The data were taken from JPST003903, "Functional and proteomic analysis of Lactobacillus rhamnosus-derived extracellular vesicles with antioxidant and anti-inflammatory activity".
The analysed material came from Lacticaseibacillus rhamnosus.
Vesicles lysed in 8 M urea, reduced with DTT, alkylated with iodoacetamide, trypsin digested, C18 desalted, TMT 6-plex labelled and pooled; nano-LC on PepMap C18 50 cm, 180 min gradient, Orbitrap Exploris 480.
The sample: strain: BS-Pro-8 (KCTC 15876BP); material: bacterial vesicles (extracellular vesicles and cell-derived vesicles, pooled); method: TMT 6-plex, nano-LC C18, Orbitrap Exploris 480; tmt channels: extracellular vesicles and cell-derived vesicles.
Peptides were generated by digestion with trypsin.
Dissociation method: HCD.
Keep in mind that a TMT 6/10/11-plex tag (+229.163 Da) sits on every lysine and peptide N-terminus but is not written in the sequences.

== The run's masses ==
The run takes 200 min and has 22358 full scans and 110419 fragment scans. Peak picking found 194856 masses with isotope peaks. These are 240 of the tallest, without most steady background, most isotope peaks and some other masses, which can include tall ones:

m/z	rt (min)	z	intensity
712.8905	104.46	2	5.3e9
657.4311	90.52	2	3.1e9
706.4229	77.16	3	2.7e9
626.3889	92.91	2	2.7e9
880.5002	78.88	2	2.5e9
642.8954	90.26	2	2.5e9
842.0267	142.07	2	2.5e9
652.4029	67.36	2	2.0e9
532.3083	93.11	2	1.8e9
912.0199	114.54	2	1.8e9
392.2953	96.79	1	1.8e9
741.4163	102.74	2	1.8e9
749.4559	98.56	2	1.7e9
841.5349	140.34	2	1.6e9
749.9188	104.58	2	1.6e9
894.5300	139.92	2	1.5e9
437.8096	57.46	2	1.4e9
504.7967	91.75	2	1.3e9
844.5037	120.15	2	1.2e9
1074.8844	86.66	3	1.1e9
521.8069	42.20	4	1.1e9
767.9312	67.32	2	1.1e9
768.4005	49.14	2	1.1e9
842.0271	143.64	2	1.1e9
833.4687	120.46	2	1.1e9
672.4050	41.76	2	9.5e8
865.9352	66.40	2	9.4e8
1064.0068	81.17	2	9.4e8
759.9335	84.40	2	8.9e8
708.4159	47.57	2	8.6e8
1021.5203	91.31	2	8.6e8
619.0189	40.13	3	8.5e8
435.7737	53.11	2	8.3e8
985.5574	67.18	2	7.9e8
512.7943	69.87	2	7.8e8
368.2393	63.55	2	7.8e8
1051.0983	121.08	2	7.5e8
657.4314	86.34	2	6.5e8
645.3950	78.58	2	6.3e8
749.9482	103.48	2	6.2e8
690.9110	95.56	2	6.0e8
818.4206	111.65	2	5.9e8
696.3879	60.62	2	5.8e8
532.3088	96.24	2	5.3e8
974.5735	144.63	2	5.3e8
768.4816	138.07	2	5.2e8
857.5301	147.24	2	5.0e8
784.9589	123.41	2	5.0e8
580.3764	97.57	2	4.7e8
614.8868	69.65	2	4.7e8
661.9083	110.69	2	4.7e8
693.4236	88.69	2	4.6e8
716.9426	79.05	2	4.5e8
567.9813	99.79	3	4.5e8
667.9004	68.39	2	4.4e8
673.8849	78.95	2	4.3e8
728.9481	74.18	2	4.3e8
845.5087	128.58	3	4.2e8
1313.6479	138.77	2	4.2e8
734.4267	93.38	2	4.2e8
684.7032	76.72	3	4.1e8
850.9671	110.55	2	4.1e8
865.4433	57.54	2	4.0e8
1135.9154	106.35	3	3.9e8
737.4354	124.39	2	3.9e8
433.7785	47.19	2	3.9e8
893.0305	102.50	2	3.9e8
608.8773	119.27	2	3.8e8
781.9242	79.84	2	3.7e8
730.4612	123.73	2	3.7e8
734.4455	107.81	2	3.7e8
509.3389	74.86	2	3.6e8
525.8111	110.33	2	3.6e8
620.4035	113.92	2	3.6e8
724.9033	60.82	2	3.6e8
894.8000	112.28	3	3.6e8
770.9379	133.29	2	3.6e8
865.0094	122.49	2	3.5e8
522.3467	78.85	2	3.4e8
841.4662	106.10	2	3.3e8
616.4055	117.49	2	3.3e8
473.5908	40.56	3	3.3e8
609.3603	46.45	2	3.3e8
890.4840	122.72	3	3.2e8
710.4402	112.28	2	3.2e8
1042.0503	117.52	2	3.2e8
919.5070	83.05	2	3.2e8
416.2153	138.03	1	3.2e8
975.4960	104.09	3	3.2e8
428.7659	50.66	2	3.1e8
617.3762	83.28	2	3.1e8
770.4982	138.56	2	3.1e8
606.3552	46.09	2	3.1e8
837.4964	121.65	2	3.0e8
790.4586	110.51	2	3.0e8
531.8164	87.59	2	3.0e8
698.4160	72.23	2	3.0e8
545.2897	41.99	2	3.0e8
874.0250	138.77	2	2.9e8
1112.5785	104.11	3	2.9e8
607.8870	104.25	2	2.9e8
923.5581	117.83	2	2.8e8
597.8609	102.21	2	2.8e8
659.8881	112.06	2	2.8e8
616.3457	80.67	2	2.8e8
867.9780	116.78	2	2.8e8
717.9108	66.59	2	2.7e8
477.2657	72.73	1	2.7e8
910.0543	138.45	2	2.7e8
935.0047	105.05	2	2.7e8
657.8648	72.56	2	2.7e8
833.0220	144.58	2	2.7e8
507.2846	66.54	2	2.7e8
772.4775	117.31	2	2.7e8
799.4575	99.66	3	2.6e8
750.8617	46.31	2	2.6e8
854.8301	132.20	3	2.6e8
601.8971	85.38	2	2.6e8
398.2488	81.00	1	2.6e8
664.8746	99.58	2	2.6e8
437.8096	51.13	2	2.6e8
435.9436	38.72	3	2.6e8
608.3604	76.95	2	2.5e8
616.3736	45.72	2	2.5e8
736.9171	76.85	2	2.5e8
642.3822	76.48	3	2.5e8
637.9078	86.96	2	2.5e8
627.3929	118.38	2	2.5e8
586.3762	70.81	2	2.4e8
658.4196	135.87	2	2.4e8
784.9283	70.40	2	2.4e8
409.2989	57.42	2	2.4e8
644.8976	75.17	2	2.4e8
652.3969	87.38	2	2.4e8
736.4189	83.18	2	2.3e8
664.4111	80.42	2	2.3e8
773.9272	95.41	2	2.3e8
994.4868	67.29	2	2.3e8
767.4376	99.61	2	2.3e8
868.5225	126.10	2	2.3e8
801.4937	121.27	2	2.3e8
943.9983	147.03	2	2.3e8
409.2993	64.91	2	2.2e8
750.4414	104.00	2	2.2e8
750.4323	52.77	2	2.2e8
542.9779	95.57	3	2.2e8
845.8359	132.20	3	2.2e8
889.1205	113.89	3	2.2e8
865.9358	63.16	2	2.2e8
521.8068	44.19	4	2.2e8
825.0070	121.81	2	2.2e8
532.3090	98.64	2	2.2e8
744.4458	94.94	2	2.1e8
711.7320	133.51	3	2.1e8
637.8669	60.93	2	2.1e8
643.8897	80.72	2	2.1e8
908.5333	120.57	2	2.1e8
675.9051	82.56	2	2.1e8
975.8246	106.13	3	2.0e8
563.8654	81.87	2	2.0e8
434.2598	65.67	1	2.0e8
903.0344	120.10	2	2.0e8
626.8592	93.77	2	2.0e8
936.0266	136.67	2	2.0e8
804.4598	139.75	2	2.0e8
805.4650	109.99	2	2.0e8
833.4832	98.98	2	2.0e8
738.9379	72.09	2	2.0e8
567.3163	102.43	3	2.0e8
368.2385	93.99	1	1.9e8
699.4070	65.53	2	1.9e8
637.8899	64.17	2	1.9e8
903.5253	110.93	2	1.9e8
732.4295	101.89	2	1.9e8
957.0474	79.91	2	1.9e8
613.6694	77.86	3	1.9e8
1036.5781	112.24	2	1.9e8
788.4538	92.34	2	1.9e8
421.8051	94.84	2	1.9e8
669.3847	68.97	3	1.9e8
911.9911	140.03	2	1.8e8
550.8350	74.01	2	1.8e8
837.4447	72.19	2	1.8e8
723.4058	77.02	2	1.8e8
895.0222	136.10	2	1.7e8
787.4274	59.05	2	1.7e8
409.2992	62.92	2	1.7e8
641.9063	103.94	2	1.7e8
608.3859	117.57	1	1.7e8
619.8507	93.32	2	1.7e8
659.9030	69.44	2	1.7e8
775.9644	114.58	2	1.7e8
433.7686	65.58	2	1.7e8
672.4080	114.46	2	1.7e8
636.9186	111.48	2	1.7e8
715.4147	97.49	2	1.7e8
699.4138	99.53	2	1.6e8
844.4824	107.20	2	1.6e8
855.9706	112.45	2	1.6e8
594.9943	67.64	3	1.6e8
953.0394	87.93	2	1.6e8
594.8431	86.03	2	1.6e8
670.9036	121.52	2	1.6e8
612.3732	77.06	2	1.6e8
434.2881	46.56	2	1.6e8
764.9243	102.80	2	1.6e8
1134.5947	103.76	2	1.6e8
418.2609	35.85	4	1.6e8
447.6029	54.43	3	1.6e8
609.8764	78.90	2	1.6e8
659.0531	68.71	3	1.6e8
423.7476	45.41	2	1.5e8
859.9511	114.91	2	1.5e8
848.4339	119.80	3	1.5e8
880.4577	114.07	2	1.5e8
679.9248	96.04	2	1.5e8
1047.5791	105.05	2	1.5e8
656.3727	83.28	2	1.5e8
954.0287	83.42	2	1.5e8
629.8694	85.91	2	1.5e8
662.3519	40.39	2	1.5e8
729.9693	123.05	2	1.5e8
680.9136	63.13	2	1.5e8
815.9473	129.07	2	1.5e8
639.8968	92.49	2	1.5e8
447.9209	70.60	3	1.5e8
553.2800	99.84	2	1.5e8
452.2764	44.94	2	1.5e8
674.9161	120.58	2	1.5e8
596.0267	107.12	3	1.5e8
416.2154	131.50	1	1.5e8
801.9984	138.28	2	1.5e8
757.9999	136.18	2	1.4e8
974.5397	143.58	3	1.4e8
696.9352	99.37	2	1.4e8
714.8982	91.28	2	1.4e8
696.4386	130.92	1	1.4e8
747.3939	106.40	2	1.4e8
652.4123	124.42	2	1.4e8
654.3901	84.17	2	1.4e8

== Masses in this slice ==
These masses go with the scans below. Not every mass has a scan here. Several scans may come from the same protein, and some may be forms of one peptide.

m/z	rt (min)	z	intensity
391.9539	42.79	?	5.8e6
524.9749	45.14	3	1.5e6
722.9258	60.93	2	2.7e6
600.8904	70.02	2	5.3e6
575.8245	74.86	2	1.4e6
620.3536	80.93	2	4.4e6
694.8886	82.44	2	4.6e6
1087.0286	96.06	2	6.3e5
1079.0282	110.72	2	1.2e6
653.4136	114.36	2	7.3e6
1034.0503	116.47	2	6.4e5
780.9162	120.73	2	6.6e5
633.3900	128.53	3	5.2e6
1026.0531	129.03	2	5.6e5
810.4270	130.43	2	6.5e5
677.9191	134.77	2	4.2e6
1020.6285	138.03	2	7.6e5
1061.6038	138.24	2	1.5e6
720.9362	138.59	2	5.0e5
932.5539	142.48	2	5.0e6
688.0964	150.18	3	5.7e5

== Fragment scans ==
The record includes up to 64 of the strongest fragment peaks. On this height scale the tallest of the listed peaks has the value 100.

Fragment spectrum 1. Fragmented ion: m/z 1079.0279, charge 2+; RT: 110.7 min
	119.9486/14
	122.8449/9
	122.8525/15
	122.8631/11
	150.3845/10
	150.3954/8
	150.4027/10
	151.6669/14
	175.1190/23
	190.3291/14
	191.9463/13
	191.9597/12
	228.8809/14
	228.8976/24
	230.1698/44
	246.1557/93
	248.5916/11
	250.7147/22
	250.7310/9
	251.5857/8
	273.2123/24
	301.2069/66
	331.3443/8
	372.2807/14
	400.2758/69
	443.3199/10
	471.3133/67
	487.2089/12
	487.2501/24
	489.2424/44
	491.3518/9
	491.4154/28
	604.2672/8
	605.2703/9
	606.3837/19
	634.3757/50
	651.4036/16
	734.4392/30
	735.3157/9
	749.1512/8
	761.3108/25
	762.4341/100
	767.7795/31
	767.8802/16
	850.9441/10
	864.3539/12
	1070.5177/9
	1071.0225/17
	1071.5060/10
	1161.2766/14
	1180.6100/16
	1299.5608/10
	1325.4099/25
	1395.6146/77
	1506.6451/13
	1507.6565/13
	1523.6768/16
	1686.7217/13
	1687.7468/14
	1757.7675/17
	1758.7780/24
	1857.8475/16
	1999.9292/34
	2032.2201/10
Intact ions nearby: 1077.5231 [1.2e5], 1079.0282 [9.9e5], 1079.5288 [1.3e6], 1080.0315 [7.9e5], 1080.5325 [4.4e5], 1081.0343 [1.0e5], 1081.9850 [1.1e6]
Interpretation: AVAYQPSAYLEMDQDAR
Match probability: 0.99
Fragment matches: 175.1190 y1+; 230.1698 intact tag; 246.1557 y2+; 273.2123 a1+; 301.2069 b1+; 372.2807 a2+; 400.2758 b2+; 443.3199 a3+; 471.3133 b3+; 489.2424 y4+; 604.2672 y5+; 606.3837 a4+; 634.3757 b4+; 734.4392 a5+; 735.3157 y6+; 762.4341 b5+; 864.3539 y7+; 1070.5177 p-NH3++; 1071.0225 p-NH3++ isotope; 1180.6100 b9+; 1395.6146 y12+; 1506.6451 y13-NH3+; 1507.6565 y13-NH3+ isotope; 1523.6768 y13+; 1686.7217 y14+; 1757.7675 y15+; 1758.7780 y15+ isotope

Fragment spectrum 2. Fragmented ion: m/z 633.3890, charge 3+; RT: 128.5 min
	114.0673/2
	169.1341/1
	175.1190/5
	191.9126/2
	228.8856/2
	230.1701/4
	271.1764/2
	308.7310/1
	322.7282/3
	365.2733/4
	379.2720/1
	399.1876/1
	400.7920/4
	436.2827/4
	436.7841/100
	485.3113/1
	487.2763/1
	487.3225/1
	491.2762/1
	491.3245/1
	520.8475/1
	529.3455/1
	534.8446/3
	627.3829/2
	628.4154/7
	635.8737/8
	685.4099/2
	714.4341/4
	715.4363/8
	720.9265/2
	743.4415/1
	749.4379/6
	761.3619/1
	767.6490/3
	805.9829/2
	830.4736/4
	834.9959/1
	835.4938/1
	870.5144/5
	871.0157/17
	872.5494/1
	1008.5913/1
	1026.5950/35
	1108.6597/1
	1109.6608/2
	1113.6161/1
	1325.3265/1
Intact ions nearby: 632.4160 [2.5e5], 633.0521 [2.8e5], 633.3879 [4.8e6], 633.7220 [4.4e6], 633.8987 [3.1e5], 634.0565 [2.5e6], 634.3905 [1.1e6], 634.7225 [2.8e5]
Interpretation: GKIDPVSDVAGLIR
Match probability: 0.99
Fragment matches: 175.1190 y1+; 230.1701 intact tag; 271.1764 y2-NH3+; 322.7282 b2++; 379.2720 b3++; 399.1876 internal-DPVS; 436.7841 b4++; 485.3113 b5++; 529.3455 y5+; 534.8446 b6++; 627.3829 p-H2O+++; 628.4154 y6+; 635.8737 b8++; 685.4099 b9++; 720.9265 b10++; 743.4415 y7+; 749.4379 b11++; 805.9829 b12++; 830.4736 y8+; 1008.5913 y10-H2O+; 1026.5950 y10+

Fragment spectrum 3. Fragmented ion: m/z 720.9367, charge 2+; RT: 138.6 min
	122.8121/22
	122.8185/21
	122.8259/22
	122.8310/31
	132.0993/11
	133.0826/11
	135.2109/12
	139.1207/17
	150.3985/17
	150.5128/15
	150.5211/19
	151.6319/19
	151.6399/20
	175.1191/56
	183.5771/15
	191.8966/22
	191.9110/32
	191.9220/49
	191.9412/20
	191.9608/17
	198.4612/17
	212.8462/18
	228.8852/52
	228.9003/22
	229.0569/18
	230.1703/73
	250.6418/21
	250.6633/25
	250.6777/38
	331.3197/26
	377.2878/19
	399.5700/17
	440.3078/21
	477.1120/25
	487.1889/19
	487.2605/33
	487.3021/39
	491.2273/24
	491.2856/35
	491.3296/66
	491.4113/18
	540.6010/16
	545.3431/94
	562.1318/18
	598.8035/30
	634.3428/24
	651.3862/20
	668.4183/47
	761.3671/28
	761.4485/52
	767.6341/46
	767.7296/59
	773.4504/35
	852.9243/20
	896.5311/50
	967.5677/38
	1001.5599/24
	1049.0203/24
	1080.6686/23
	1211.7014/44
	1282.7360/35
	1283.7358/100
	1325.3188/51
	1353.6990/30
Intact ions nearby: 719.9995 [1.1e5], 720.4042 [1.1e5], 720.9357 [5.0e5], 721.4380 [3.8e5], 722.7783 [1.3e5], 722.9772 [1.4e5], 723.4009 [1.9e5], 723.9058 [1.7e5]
Interpretation: PLLDIDAISVR
Match probability: 0.99
Fragment matches: 175.1191 y1+; 230.1703 intact tag; 440.3078 b2+; 545.3431 y5+; 668.4183 b4+; 773.4504 y7+; 896.5311 b6+; 967.5677 b7+; 1001.5599 y9+

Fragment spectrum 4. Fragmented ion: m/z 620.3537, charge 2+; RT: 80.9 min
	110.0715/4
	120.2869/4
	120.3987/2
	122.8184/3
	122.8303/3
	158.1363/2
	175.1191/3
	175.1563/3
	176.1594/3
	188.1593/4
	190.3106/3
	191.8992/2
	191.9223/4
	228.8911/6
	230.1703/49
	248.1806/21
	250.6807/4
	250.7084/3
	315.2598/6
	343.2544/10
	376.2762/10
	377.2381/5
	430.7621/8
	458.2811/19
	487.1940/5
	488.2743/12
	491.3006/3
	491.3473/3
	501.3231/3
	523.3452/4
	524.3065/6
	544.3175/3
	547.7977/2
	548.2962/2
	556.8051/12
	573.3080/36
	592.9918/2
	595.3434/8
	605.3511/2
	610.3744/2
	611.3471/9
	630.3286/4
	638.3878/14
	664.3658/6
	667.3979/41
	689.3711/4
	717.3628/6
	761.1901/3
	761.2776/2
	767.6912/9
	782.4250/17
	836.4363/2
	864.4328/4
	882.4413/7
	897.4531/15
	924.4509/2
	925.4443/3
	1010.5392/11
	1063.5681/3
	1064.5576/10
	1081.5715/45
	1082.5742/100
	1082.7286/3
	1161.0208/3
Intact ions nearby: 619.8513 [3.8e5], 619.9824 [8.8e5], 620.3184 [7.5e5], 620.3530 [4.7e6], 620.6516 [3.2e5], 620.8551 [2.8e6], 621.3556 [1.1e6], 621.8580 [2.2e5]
Interpretation: LDDGSFK
Match probability: 0.99
Fragment matches: 230.1703 intact tag; 315.2598 a1+; 343.2544 b1+; 376.2762 y1+; 458.2811 b2+; 523.3452 y2+; 573.3080 b3+; 610.3744 y3+; 611.3471 p-H2O++; 630.3286 b4+; 667.3979 y4+; 689.3711 a5+; 717.3628 b5+; 782.4250 y5+; 836.4363 a6+; 864.4328 b6+; 897.4531 y6+

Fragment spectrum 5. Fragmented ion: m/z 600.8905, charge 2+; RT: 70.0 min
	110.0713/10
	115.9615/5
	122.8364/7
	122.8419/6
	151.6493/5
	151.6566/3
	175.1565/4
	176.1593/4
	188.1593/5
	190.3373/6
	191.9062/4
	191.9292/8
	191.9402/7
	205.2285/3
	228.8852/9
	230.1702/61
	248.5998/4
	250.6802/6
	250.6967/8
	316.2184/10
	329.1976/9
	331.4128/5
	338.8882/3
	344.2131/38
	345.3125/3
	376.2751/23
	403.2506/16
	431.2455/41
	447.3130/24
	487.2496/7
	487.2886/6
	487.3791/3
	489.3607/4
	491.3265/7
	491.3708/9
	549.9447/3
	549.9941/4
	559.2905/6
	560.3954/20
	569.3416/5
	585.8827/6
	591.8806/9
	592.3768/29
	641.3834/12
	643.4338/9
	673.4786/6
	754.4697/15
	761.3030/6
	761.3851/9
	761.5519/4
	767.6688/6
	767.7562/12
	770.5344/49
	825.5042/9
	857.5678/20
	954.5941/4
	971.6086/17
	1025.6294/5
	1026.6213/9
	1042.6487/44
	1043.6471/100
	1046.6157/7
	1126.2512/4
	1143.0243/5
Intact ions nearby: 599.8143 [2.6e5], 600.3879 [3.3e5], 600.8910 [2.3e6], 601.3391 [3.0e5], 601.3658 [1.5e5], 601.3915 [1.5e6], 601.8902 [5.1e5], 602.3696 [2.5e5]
Interpretation: NSPILAK
Match probability: 0.99
Fragment matches: 230.1702 intact tag; 316.2184 a1+; 344.2131 b1+; 376.2751 y1+; 403.2506 a2+; 431.2455 b2+; 447.3130 y2+; 560.3954 y3+; 591.8806 p-H2O++; 592.3768 p-NH3++; 641.3834 b4+; 673.4786 y4+; 754.4697 b5+; 770.5344 y5+; 825.5042 b6+; 857.5678 y6+

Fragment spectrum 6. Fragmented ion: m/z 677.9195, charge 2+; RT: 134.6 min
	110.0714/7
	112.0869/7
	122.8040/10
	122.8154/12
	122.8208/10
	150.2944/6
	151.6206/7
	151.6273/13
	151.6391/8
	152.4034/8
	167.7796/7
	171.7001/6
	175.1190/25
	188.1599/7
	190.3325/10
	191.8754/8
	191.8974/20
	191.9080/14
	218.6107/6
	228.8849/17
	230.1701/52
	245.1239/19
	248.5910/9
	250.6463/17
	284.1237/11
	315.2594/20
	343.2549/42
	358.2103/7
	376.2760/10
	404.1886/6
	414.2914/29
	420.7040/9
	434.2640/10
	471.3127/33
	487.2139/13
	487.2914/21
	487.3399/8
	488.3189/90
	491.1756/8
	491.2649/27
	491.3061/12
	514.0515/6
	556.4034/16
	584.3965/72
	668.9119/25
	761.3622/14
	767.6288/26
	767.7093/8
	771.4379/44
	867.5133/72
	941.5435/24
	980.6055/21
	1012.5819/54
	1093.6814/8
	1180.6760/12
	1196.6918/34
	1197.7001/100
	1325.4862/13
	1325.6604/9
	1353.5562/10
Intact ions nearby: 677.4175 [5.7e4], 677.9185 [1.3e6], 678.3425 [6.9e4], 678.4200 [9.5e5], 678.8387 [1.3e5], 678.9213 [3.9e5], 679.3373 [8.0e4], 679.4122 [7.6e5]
Interpretation: LAGLPADLLSR
Match probability: 0.99
Fragment matches: 112.0869 immonium R-NH3; 175.1190 y1+; 230.1701 intact tag; 245.1239 y2-NH3+; 284.1237 internal-PAD; 315.2594 a1+; 343.2549 b1+; 358.2103 y3-NH3+; 414.2914 b2+; 471.3127 b3+; 488.3189 y4+; 556.4034 a4+; 584.3965 b4+; 668.9119 p-H2O++; 771.4379 y7+; 867.5133 b7+; 941.5435 y9+; 980.6055 b8+; 1012.5819 y10+; 1093.6814 b9+

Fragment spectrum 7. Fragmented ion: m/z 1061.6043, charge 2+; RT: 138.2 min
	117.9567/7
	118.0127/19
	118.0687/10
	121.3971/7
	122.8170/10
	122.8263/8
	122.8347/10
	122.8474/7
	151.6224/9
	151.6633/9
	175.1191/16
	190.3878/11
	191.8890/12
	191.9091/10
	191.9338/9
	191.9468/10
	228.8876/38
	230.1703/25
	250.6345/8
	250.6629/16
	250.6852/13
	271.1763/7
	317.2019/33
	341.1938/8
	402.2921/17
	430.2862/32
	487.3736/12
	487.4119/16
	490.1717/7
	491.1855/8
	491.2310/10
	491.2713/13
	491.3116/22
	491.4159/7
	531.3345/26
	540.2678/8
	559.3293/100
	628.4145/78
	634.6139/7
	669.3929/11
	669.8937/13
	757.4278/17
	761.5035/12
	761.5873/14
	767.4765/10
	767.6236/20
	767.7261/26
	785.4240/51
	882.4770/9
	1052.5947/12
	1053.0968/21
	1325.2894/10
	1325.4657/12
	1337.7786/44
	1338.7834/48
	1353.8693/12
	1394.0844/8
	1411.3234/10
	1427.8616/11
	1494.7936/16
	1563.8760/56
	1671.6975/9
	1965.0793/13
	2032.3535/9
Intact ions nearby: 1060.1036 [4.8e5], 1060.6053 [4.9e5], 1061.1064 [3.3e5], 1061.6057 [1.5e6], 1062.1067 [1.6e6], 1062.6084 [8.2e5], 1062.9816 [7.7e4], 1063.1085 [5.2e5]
Interpretation: SIEPEPPISVTDGGLILR
Match probability: 0.90
Fragment matches: 175.1191 y1+; 230.1703 intact tag; 271.1763 y2-NH3+; 317.2019 b1+; 402.2921 a2+; 430.2862 b2+; 531.3345 a3+; 559.3293 b3+; 628.4145 y6+; 669.3929 y13++; 669.8937 y13++ isotope; 757.4278 a5+; 785.4240 b5+; 882.4770 b6+; 1052.5947 p-H2O++; 1053.0968 p-NH3++; 1337.7786 y13+; 1338.7834 y13+ isotope; 1494.7936 b12+; 1563.8760 y15+

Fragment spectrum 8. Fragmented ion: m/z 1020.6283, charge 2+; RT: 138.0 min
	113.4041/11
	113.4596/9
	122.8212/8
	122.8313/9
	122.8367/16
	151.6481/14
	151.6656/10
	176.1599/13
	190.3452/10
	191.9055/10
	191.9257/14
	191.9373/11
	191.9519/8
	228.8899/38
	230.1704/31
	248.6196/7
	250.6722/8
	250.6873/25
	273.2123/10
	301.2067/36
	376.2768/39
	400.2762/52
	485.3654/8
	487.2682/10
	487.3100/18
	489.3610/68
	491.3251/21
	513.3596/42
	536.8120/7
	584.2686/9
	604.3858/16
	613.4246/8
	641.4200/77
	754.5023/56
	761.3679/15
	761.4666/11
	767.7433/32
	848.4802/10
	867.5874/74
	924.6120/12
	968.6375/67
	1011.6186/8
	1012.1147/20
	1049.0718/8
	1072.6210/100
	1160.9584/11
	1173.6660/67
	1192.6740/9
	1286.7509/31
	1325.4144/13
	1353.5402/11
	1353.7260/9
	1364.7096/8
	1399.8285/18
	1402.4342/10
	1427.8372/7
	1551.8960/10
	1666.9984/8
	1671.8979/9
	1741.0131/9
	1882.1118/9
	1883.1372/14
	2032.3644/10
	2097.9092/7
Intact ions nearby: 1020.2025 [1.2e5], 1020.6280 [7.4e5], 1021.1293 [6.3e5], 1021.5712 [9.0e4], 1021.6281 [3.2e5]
Interpretation: AVIQLITPGTNVDIK
Match probability: 0.99
Fragment matches: 230.1704 intact tag; 273.2123 a1+; 301.2067 b1+; 376.2768 y1+; 400.2762 b2+; 485.3654 a3+; 489.3610 y2+; 513.3596 b3+; 536.8120 y8++; 584.2686 internal-PGTNVD; 604.3858 y3+; 613.4246 a4+; 641.4200 b4+; 754.5023 b5+; 867.5874 b6+; 968.6375 b7+; 1011.6186 p-H2O++; 1012.1147 p-NH3++; 1072.6210 y8+; 1173.6660 y9+; 1286.7509 y10+; 1399.8285 y11+; 1551.8960 b13+

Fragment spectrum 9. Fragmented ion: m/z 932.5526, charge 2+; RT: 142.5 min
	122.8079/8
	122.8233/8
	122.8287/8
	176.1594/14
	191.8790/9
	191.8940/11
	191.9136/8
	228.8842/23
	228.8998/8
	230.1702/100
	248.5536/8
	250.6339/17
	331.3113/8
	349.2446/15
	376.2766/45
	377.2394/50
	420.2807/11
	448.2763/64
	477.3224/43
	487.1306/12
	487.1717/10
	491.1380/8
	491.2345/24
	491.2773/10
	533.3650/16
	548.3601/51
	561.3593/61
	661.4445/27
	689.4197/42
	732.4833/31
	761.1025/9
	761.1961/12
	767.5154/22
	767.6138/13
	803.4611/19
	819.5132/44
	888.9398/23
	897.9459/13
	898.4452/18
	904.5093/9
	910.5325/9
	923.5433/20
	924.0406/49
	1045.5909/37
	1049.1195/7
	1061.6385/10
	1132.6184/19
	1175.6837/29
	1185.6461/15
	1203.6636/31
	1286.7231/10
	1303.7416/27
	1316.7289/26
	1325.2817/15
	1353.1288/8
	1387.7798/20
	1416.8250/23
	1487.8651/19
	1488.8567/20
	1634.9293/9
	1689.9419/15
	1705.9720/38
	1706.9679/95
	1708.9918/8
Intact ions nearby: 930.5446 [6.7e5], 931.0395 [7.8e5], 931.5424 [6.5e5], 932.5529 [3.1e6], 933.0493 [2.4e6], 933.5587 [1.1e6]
Interpretation: FALQNELSALATK
Match probability: 0.99
Fragment matches: 230.1702 intact tag; 349.2446 a1+; 376.2766 y1+; 377.2394 b1+; 420.2807 a2+; 448.2763 b2+; 477.3224 y2+; 533.3650 a3+; 548.3601 y3+; 561.3593 b3+; 661.4445 y4+; 689.4197 b4+; 732.4833 y5+; 803.4611 b5+; 819.5132 y6+; 923.5433 p-H2O++; 924.0406 p-NH3++; 1045.5909 b7+; 1061.6385 y8+; 1132.6184 b8+; 1175.6837 y9+; 1185.6461 b9-H2O+; 1203.6636 b9+; 1286.7231 y10-NH3+; 1303.7416 y10+; 1316.7289 b10+; 1387.7798 b11+; 1416.8250 y11+; 1487.8651 y12+; 1488.8567 y12+ isotope

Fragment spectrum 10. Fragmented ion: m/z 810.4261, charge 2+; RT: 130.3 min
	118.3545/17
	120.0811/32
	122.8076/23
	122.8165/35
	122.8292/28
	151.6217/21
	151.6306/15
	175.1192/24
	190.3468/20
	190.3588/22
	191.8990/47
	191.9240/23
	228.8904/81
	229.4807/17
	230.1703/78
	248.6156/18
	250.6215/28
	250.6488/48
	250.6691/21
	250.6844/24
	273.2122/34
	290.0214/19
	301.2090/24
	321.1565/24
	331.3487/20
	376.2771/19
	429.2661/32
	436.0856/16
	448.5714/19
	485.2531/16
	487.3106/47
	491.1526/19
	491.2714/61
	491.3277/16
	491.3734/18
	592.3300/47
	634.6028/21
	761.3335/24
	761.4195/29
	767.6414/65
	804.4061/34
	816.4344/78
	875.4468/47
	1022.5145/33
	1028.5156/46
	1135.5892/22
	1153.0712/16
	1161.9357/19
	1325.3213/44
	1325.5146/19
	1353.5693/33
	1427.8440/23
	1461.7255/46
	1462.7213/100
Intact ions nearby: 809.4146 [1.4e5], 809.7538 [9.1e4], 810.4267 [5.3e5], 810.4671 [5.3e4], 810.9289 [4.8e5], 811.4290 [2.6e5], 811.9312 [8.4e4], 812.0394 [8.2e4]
Interpretation: AQYPDAFLFYR
Match probability: 0.99
Fragment matches: 120.0811 immonium F; 175.1192 y1+; 230.1703 intact tag; 273.2122 a1+; 301.2090 b1+; 321.1565 y2-NH3+; 429.2661 b2+; 485.2531 y3+; 592.3300 b3+; 804.4061 b5+; 816.4344 y6+; 875.4468 b6+; 1022.5145 b7+; 1028.5156 y8+; 1135.5892 b8+

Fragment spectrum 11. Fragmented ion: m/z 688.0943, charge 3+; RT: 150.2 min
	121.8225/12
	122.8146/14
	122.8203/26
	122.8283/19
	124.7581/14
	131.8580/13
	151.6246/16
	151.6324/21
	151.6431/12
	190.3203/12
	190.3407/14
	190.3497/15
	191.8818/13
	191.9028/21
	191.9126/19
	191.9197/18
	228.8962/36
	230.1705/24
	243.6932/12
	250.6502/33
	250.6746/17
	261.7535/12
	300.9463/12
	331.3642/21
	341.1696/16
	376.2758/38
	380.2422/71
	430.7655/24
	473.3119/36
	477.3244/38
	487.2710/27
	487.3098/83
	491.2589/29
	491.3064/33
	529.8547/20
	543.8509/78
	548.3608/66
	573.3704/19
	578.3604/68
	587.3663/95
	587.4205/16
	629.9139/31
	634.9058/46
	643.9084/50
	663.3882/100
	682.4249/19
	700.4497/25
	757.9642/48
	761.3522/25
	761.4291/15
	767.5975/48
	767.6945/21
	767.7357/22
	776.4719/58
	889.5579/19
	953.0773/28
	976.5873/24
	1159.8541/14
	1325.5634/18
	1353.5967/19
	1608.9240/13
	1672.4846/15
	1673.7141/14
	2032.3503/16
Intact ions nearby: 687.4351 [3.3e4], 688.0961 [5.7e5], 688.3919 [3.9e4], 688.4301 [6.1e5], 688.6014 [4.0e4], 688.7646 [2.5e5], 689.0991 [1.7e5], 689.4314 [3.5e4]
Interpretation: KGDTLLSLLDATK
Match probability: 0.99
Fragment matches: 230.1705 intact tag; 376.2758 y1+; 380.2422 b3++; 430.7655 b4++; 477.3244 y2+; 487.3098 b5++; 543.8509 b6++; 548.3608 y3+; 578.3604 b7-H2O++; 587.3663 b7++; 634.9058 b8-H2O++; 643.9084 b8++; 663.3882 y4+; 682.4249 p-NH3+++; 700.4497 b9++; 757.9642 b10++; 776.4719 y5+; 889.5579 y6+; 976.5873 y7+

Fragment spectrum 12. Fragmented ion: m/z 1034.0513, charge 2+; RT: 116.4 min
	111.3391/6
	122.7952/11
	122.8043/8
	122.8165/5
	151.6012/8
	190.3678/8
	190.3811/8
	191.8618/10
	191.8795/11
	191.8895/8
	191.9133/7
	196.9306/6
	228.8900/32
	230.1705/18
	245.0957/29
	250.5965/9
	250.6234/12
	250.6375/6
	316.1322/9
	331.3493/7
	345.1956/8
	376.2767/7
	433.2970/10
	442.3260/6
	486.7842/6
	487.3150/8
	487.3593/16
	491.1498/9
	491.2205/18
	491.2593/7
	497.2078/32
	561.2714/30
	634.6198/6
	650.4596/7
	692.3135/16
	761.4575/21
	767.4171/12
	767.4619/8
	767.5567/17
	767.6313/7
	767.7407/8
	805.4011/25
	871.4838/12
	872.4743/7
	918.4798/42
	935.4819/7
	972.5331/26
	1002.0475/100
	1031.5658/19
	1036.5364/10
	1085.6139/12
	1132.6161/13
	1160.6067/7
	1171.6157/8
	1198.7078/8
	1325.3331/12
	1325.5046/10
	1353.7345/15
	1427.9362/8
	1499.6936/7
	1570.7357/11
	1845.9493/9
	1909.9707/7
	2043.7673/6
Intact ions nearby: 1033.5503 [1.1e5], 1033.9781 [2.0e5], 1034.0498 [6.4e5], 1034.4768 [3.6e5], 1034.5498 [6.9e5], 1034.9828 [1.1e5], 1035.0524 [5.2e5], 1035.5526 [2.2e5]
Interpretation: DTDMLLITGPNM[+15.9949]SGK
Match probability: 0.99
Fragment matches: 230.1705 intact tag; 345.1956 b1+; 376.2767 y1+; 433.2970 y2+; 561.2714 b3+; 692.3135 b4+; 805.4011 b5+; 871.4838 y7-CH4SO+; 918.4798 b6+; 935.4819 y7+; 972.5331 y8-CH4SO+; 1002.0475 p-CH4SO++; 1031.5658 b7+; 1036.5364 y8+; 1085.6139 y9-CH4SO+; 1132.6161 b8+; 1171.6157 b9-H2O+; 1198.7078 y10-CH4SO+

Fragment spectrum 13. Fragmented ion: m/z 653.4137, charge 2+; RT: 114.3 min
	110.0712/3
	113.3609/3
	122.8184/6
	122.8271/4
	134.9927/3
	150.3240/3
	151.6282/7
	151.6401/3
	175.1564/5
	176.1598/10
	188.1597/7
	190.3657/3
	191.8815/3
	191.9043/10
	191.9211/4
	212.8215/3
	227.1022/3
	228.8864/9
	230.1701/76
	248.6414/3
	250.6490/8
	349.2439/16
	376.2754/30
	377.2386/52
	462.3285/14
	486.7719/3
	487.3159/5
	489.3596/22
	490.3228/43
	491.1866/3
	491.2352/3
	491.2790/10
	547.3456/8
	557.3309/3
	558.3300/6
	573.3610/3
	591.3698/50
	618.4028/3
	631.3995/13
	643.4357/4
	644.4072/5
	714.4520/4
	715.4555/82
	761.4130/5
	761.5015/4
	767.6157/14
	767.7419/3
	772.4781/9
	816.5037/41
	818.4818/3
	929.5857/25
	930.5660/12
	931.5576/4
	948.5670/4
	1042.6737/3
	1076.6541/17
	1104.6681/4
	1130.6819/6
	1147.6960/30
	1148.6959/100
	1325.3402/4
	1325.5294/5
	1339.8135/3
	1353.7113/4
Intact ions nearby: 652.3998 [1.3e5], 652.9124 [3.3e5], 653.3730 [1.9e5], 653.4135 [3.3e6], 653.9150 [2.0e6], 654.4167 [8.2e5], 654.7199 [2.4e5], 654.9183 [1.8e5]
Interpretation: FITPELK
Match probability: 0.99
Fragment matches: 227.1022 internal-PE; 230.1701 intact tag; 349.2439 a1+; 376.2754 y1+; 377.2386 b1+; 462.3285 a2+; 489.3596 y2+; 490.3228 b2+; 573.3610 b3-H2O+; 591.3698 b3+; 618.4028 y3+; 644.4072 p-H2O++; 715.4555 y4+; 816.5037 y5+; 929.5857 y6+

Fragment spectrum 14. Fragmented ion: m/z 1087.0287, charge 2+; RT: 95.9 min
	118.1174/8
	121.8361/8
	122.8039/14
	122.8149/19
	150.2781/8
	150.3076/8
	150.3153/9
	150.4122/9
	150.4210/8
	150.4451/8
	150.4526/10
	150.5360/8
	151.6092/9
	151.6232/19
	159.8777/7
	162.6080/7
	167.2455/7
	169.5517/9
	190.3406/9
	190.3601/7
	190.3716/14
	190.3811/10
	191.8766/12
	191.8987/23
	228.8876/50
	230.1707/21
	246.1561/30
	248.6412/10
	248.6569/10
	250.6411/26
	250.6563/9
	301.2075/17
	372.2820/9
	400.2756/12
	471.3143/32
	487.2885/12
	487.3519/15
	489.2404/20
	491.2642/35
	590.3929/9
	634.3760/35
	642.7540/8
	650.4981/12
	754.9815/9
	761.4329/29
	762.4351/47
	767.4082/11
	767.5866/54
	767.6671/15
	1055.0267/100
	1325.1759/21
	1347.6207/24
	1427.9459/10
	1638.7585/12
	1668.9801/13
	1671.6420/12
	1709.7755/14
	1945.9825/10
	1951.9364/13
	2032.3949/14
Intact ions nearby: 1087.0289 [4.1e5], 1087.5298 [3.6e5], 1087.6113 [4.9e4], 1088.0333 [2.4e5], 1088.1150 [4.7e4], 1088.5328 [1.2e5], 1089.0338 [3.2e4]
Against scan 1, this peptide measures about 16.00 Da heavier. Recurring here: that scan's b1+, b2+, b3+, b4+, b5+, y2+ and y4+.
Interpretation: AVAYQPSAYLEM[+15.9949]DQDAR
Match probability: 0.90
Fragment matches: 230.1707 intact tag; 246.1561 y2+; 301.2075 b1+; 372.2820 a2+; 400.2756 b2+; 471.3143 b3+; 489.2404 y4+; 634.3760 b4+; 762.4351 b5+; 1055.0267 p-CH4SO++; 1347.6207 y12-CH4SO+; 1709.7755 y15-CH4SO+

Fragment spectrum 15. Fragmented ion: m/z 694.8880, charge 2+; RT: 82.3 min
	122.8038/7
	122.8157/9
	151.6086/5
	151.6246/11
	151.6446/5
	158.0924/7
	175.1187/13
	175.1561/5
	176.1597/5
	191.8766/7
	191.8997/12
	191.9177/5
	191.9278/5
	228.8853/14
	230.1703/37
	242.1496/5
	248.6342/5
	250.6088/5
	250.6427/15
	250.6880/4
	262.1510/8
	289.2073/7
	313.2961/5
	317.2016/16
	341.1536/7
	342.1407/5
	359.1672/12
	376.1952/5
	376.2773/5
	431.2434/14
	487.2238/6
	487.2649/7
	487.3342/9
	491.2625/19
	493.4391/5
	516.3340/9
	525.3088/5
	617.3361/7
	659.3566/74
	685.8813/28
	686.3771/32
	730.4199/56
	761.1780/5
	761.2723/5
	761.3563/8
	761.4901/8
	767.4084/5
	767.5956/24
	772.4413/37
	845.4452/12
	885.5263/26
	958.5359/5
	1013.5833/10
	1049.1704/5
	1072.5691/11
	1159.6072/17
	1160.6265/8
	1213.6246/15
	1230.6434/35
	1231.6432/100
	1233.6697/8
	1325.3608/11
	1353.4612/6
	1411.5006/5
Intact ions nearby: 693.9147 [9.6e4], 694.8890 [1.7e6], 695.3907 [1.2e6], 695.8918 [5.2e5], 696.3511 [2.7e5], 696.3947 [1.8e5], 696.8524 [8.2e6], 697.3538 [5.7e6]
Interpretation: SNLDILQNSR
Match probability: 0.99
Fragment matches: 158.0924 y1-NH3+; 175.1187 y1+; 230.1703 intact tag; 242.1496 internal-LQ; 262.1510 y2+; 289.2073 a1+; 317.2016 b1+; 359.1672 y3-NH3+; 376.1952 y3+; 431.2434 b2+; 487.2238 y4-NH3+; 516.3340 a3+; 617.3361 y5+; 659.3566 b4+; 685.8813 p-H2O++; 686.3771 p-NH3++; 730.4199 y6+; 772.4413 b5+; 845.4452 y7+; 885.5263 b6+; 958.5359 y8+; 1013.5833 b7+; 1072.5691 y9+

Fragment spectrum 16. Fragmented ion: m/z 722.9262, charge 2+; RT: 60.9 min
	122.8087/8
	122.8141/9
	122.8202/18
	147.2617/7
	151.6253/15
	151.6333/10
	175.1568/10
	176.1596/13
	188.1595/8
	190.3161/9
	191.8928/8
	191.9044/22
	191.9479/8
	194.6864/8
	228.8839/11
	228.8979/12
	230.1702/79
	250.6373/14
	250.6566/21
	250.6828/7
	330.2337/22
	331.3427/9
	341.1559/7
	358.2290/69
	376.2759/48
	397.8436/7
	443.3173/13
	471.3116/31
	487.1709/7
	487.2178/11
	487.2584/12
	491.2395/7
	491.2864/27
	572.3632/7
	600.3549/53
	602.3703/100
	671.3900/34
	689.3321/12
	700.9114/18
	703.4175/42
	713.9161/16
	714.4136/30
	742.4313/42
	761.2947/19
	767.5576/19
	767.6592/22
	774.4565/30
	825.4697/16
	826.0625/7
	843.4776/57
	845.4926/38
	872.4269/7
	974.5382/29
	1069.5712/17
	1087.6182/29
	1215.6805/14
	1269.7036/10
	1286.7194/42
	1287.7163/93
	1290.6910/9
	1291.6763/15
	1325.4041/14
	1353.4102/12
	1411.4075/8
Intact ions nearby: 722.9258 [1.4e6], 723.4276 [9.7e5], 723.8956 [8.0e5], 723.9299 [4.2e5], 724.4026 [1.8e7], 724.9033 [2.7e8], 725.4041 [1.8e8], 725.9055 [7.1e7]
Interpretation: QLEAATPEK
Match probability: 0.99
Fragment matches: 230.1702 intact tag; 330.2337 a1+; 358.2290 b1+; 376.2759 y1+; 443.3173 a2+; 471.3116 b2+; 572.3632 a3+; 600.3549 b3+; 602.3703 y3+; 671.3900 b4+; 703.4175 y4+; 713.9161 p-H2O++; 714.4136 p-NH3++; 742.4313 b5+; 774.4565 y5+; 825.4697 b6-H2O+; 843.4776 b6+; 845.4926 y6+; 974.5382 y7+; 1069.5712 b8+; 1087.6182 y8+

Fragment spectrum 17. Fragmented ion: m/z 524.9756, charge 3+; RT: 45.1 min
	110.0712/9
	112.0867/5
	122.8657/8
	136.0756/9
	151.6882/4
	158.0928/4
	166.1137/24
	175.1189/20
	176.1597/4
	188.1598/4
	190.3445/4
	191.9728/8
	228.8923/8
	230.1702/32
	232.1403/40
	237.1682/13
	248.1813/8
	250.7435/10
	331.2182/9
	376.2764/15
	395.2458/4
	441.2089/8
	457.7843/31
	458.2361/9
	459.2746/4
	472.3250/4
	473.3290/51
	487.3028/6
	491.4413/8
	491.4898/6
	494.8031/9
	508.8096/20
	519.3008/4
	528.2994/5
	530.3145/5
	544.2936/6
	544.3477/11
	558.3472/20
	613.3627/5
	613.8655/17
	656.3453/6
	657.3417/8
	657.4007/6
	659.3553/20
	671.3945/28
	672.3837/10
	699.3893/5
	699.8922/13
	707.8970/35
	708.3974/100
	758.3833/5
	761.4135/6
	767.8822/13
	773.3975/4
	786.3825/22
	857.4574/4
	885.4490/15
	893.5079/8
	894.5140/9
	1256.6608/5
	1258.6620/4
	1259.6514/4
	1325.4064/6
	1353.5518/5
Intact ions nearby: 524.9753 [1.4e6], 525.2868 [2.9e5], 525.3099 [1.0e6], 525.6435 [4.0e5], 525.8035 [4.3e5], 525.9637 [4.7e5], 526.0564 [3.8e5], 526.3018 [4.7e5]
Interpretation: SNLDKVPEGR
Match probability: 0.99
Fragment matches: 112.0867 immonium R-NH3; 158.0928 y1-NH3+; 175.1189 y1+; 230.1702 intact tag; 232.1403 y2+; 441.2089 y4-NH3+; 457.7843 y6++; 458.2361 y4+; 508.8096 b5++; 519.3008 p-NH3+++; 558.3472 b6++; 659.3553 b4+; 671.3945 b8++

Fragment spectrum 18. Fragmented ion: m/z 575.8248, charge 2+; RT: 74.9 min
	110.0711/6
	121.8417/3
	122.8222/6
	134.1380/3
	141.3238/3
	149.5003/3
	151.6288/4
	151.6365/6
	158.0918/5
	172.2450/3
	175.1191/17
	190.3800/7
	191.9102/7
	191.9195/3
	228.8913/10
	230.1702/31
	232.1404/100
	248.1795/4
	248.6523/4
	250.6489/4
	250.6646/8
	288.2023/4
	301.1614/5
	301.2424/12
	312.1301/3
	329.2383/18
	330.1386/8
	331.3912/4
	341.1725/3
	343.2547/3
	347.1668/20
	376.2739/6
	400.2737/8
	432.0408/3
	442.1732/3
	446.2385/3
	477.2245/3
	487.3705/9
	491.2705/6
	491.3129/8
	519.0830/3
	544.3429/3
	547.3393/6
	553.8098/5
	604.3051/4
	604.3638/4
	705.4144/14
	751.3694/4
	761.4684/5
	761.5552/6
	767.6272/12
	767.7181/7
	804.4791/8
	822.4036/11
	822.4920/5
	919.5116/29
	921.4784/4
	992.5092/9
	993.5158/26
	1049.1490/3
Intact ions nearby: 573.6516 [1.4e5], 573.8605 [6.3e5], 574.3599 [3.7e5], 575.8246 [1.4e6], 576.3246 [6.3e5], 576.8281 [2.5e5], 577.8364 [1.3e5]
Interpretation: VAFGTVN[+0.9840]GR
Match probability: 0.99
Fragment matches: 158.0918 y1-NH3+; 175.1191 y1+; 230.1702 intact tag; 232.1404 y2+; 301.2424 a1+; 329.2383 b1+; 330.1386 y3-NH3+; 347.1668 y3+; 400.2737 b2+; 446.2385 y4+; 547.3393 b3+; 604.3051 y6+; 604.3638 b4+; 705.4144 b5+; 751.3694 y7+; 804.4791 b6+; 822.4036 y8+; 919.5116 b7+

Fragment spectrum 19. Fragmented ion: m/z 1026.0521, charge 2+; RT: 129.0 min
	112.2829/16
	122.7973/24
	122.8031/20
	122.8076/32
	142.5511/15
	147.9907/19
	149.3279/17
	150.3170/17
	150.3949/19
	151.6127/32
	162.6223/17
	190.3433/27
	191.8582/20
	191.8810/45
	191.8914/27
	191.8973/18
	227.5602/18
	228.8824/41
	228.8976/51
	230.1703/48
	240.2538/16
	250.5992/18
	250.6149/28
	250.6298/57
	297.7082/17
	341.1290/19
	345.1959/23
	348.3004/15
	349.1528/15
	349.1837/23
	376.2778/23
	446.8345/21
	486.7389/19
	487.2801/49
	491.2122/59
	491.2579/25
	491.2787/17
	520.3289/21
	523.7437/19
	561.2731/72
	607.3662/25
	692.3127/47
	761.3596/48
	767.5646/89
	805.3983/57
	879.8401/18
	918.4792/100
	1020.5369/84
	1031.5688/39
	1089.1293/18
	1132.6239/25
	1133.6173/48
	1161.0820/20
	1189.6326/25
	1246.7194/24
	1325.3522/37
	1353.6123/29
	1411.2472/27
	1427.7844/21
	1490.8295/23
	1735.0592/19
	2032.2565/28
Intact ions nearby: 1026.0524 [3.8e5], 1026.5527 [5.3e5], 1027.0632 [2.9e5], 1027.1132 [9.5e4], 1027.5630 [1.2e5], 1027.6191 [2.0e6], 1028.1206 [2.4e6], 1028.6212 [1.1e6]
Against scan 12, this peptide measures about 16.00 Da lighter. The peaks in common include scan 12's b1+, b3+, b4+, b5+, b6+, b7+, b8+ and y1+. Shifted by that mass: scan 12's y8+ to 1020.5369.
Interpretation: DTDMLLITGPNMSGK
Match probability: 0.99
Fragment matches: 230.1703 intact tag; 345.1959 b1+; 376.2778 y1+; 520.3289 y3+; 561.2731 b3+; 692.3127 b4+; 805.3983 b5+; 918.4792 b6+; 1020.5369 y8+; 1031.5688 b7+; 1132.6239 b8+; 1133.6173 y9+; 1189.6326 b9+; 1246.7194 y10+; 1490.8295 y12+

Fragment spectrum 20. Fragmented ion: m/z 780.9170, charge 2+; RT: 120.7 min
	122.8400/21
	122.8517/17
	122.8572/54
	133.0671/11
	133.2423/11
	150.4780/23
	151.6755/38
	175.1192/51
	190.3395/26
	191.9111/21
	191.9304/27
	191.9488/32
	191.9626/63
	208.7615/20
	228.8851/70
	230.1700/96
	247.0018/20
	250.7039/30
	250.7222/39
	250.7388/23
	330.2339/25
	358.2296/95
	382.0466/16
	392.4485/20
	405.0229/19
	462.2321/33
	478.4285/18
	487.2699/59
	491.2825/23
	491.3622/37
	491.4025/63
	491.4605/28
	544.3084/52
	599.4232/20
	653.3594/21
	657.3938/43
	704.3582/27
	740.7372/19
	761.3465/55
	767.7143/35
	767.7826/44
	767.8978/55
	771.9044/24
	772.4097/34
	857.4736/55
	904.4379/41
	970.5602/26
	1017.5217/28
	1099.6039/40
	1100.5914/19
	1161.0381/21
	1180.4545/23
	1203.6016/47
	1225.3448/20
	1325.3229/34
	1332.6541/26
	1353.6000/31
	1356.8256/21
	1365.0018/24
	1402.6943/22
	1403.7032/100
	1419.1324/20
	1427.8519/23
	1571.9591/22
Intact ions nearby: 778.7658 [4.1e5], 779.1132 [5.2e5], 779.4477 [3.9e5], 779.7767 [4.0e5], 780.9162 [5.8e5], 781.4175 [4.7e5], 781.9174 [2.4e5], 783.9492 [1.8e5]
Interpretation: QWIAELEASER
Match probability: 0.99
Fragment matches: 175.1192 y1+; 230.1700 intact tag; 330.2339 a1+; 358.2296 b1+; 462.2321 y4+; 544.3084 b2+; 657.3938 b3+; 704.3582 y6+; 771.9044 p-H2O++; 772.4097 p-NH3++; 857.4736 b5+; 904.4379 y8+; 970.5602 b6+; 1017.5217 y9+; 1099.6039 b7+; 1203.6016 y10+

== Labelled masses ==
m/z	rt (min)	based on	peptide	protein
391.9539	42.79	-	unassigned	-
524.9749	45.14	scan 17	SNLDKVPEGR	mutS
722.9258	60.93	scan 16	QLEAATPEK	mutS
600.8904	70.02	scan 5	NSPILAK	mutS
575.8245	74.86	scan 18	VAFGTVN[+0.9840]GR	mutS
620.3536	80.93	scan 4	LDDGSFK	mutS
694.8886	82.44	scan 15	SNLDILQNSR	mutS
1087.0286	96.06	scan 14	AVAYQPSAYLEM[+15.9949]DQDAR	mutS
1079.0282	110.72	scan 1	AVAYQPSAYLEMDQDAR	mutS
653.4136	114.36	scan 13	FITPELK	mutS
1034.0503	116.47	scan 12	DTDMLLITGPNM[+15.9949]SGK	mutS
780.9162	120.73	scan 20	QWIAELEASER	mutS
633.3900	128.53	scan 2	GKIDPVSDVAGLIR	mutS
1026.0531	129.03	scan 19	DTDMLLITGPNMSGK	mutS
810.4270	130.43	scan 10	AQYPDAFLFYR	mutS
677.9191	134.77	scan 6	LAGLPADLLSR	mutS
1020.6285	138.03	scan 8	AVIQLITPGTNVDIK	mutS
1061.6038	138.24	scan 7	SIEPEPPISVTDGGLILR	mutS
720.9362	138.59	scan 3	PLLDIDAISVR	mutS
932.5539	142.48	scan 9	FALQNELSALATK	mutS
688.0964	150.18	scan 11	KGDTLLSLLDATK	mutS

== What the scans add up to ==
- Scans 1, 2, 3, 4, 5, 6, 7, 8, 9, 10, 11, 12, 13, 14, 15, 16, 17, 18, 19 and 20: 18 peptides of DNA mismatch repair protein MutS (mutS, A0A7Y7QD90). These scans cover residues 19-29, 106-120, 161-173, 245-271, 275-287, 302-312, 346-354, 376-382, 386-399, 401-418, 436-446, 471-480, 493-499, 600-614, 772-782, 789-797 and 823-829 of its 857 residues.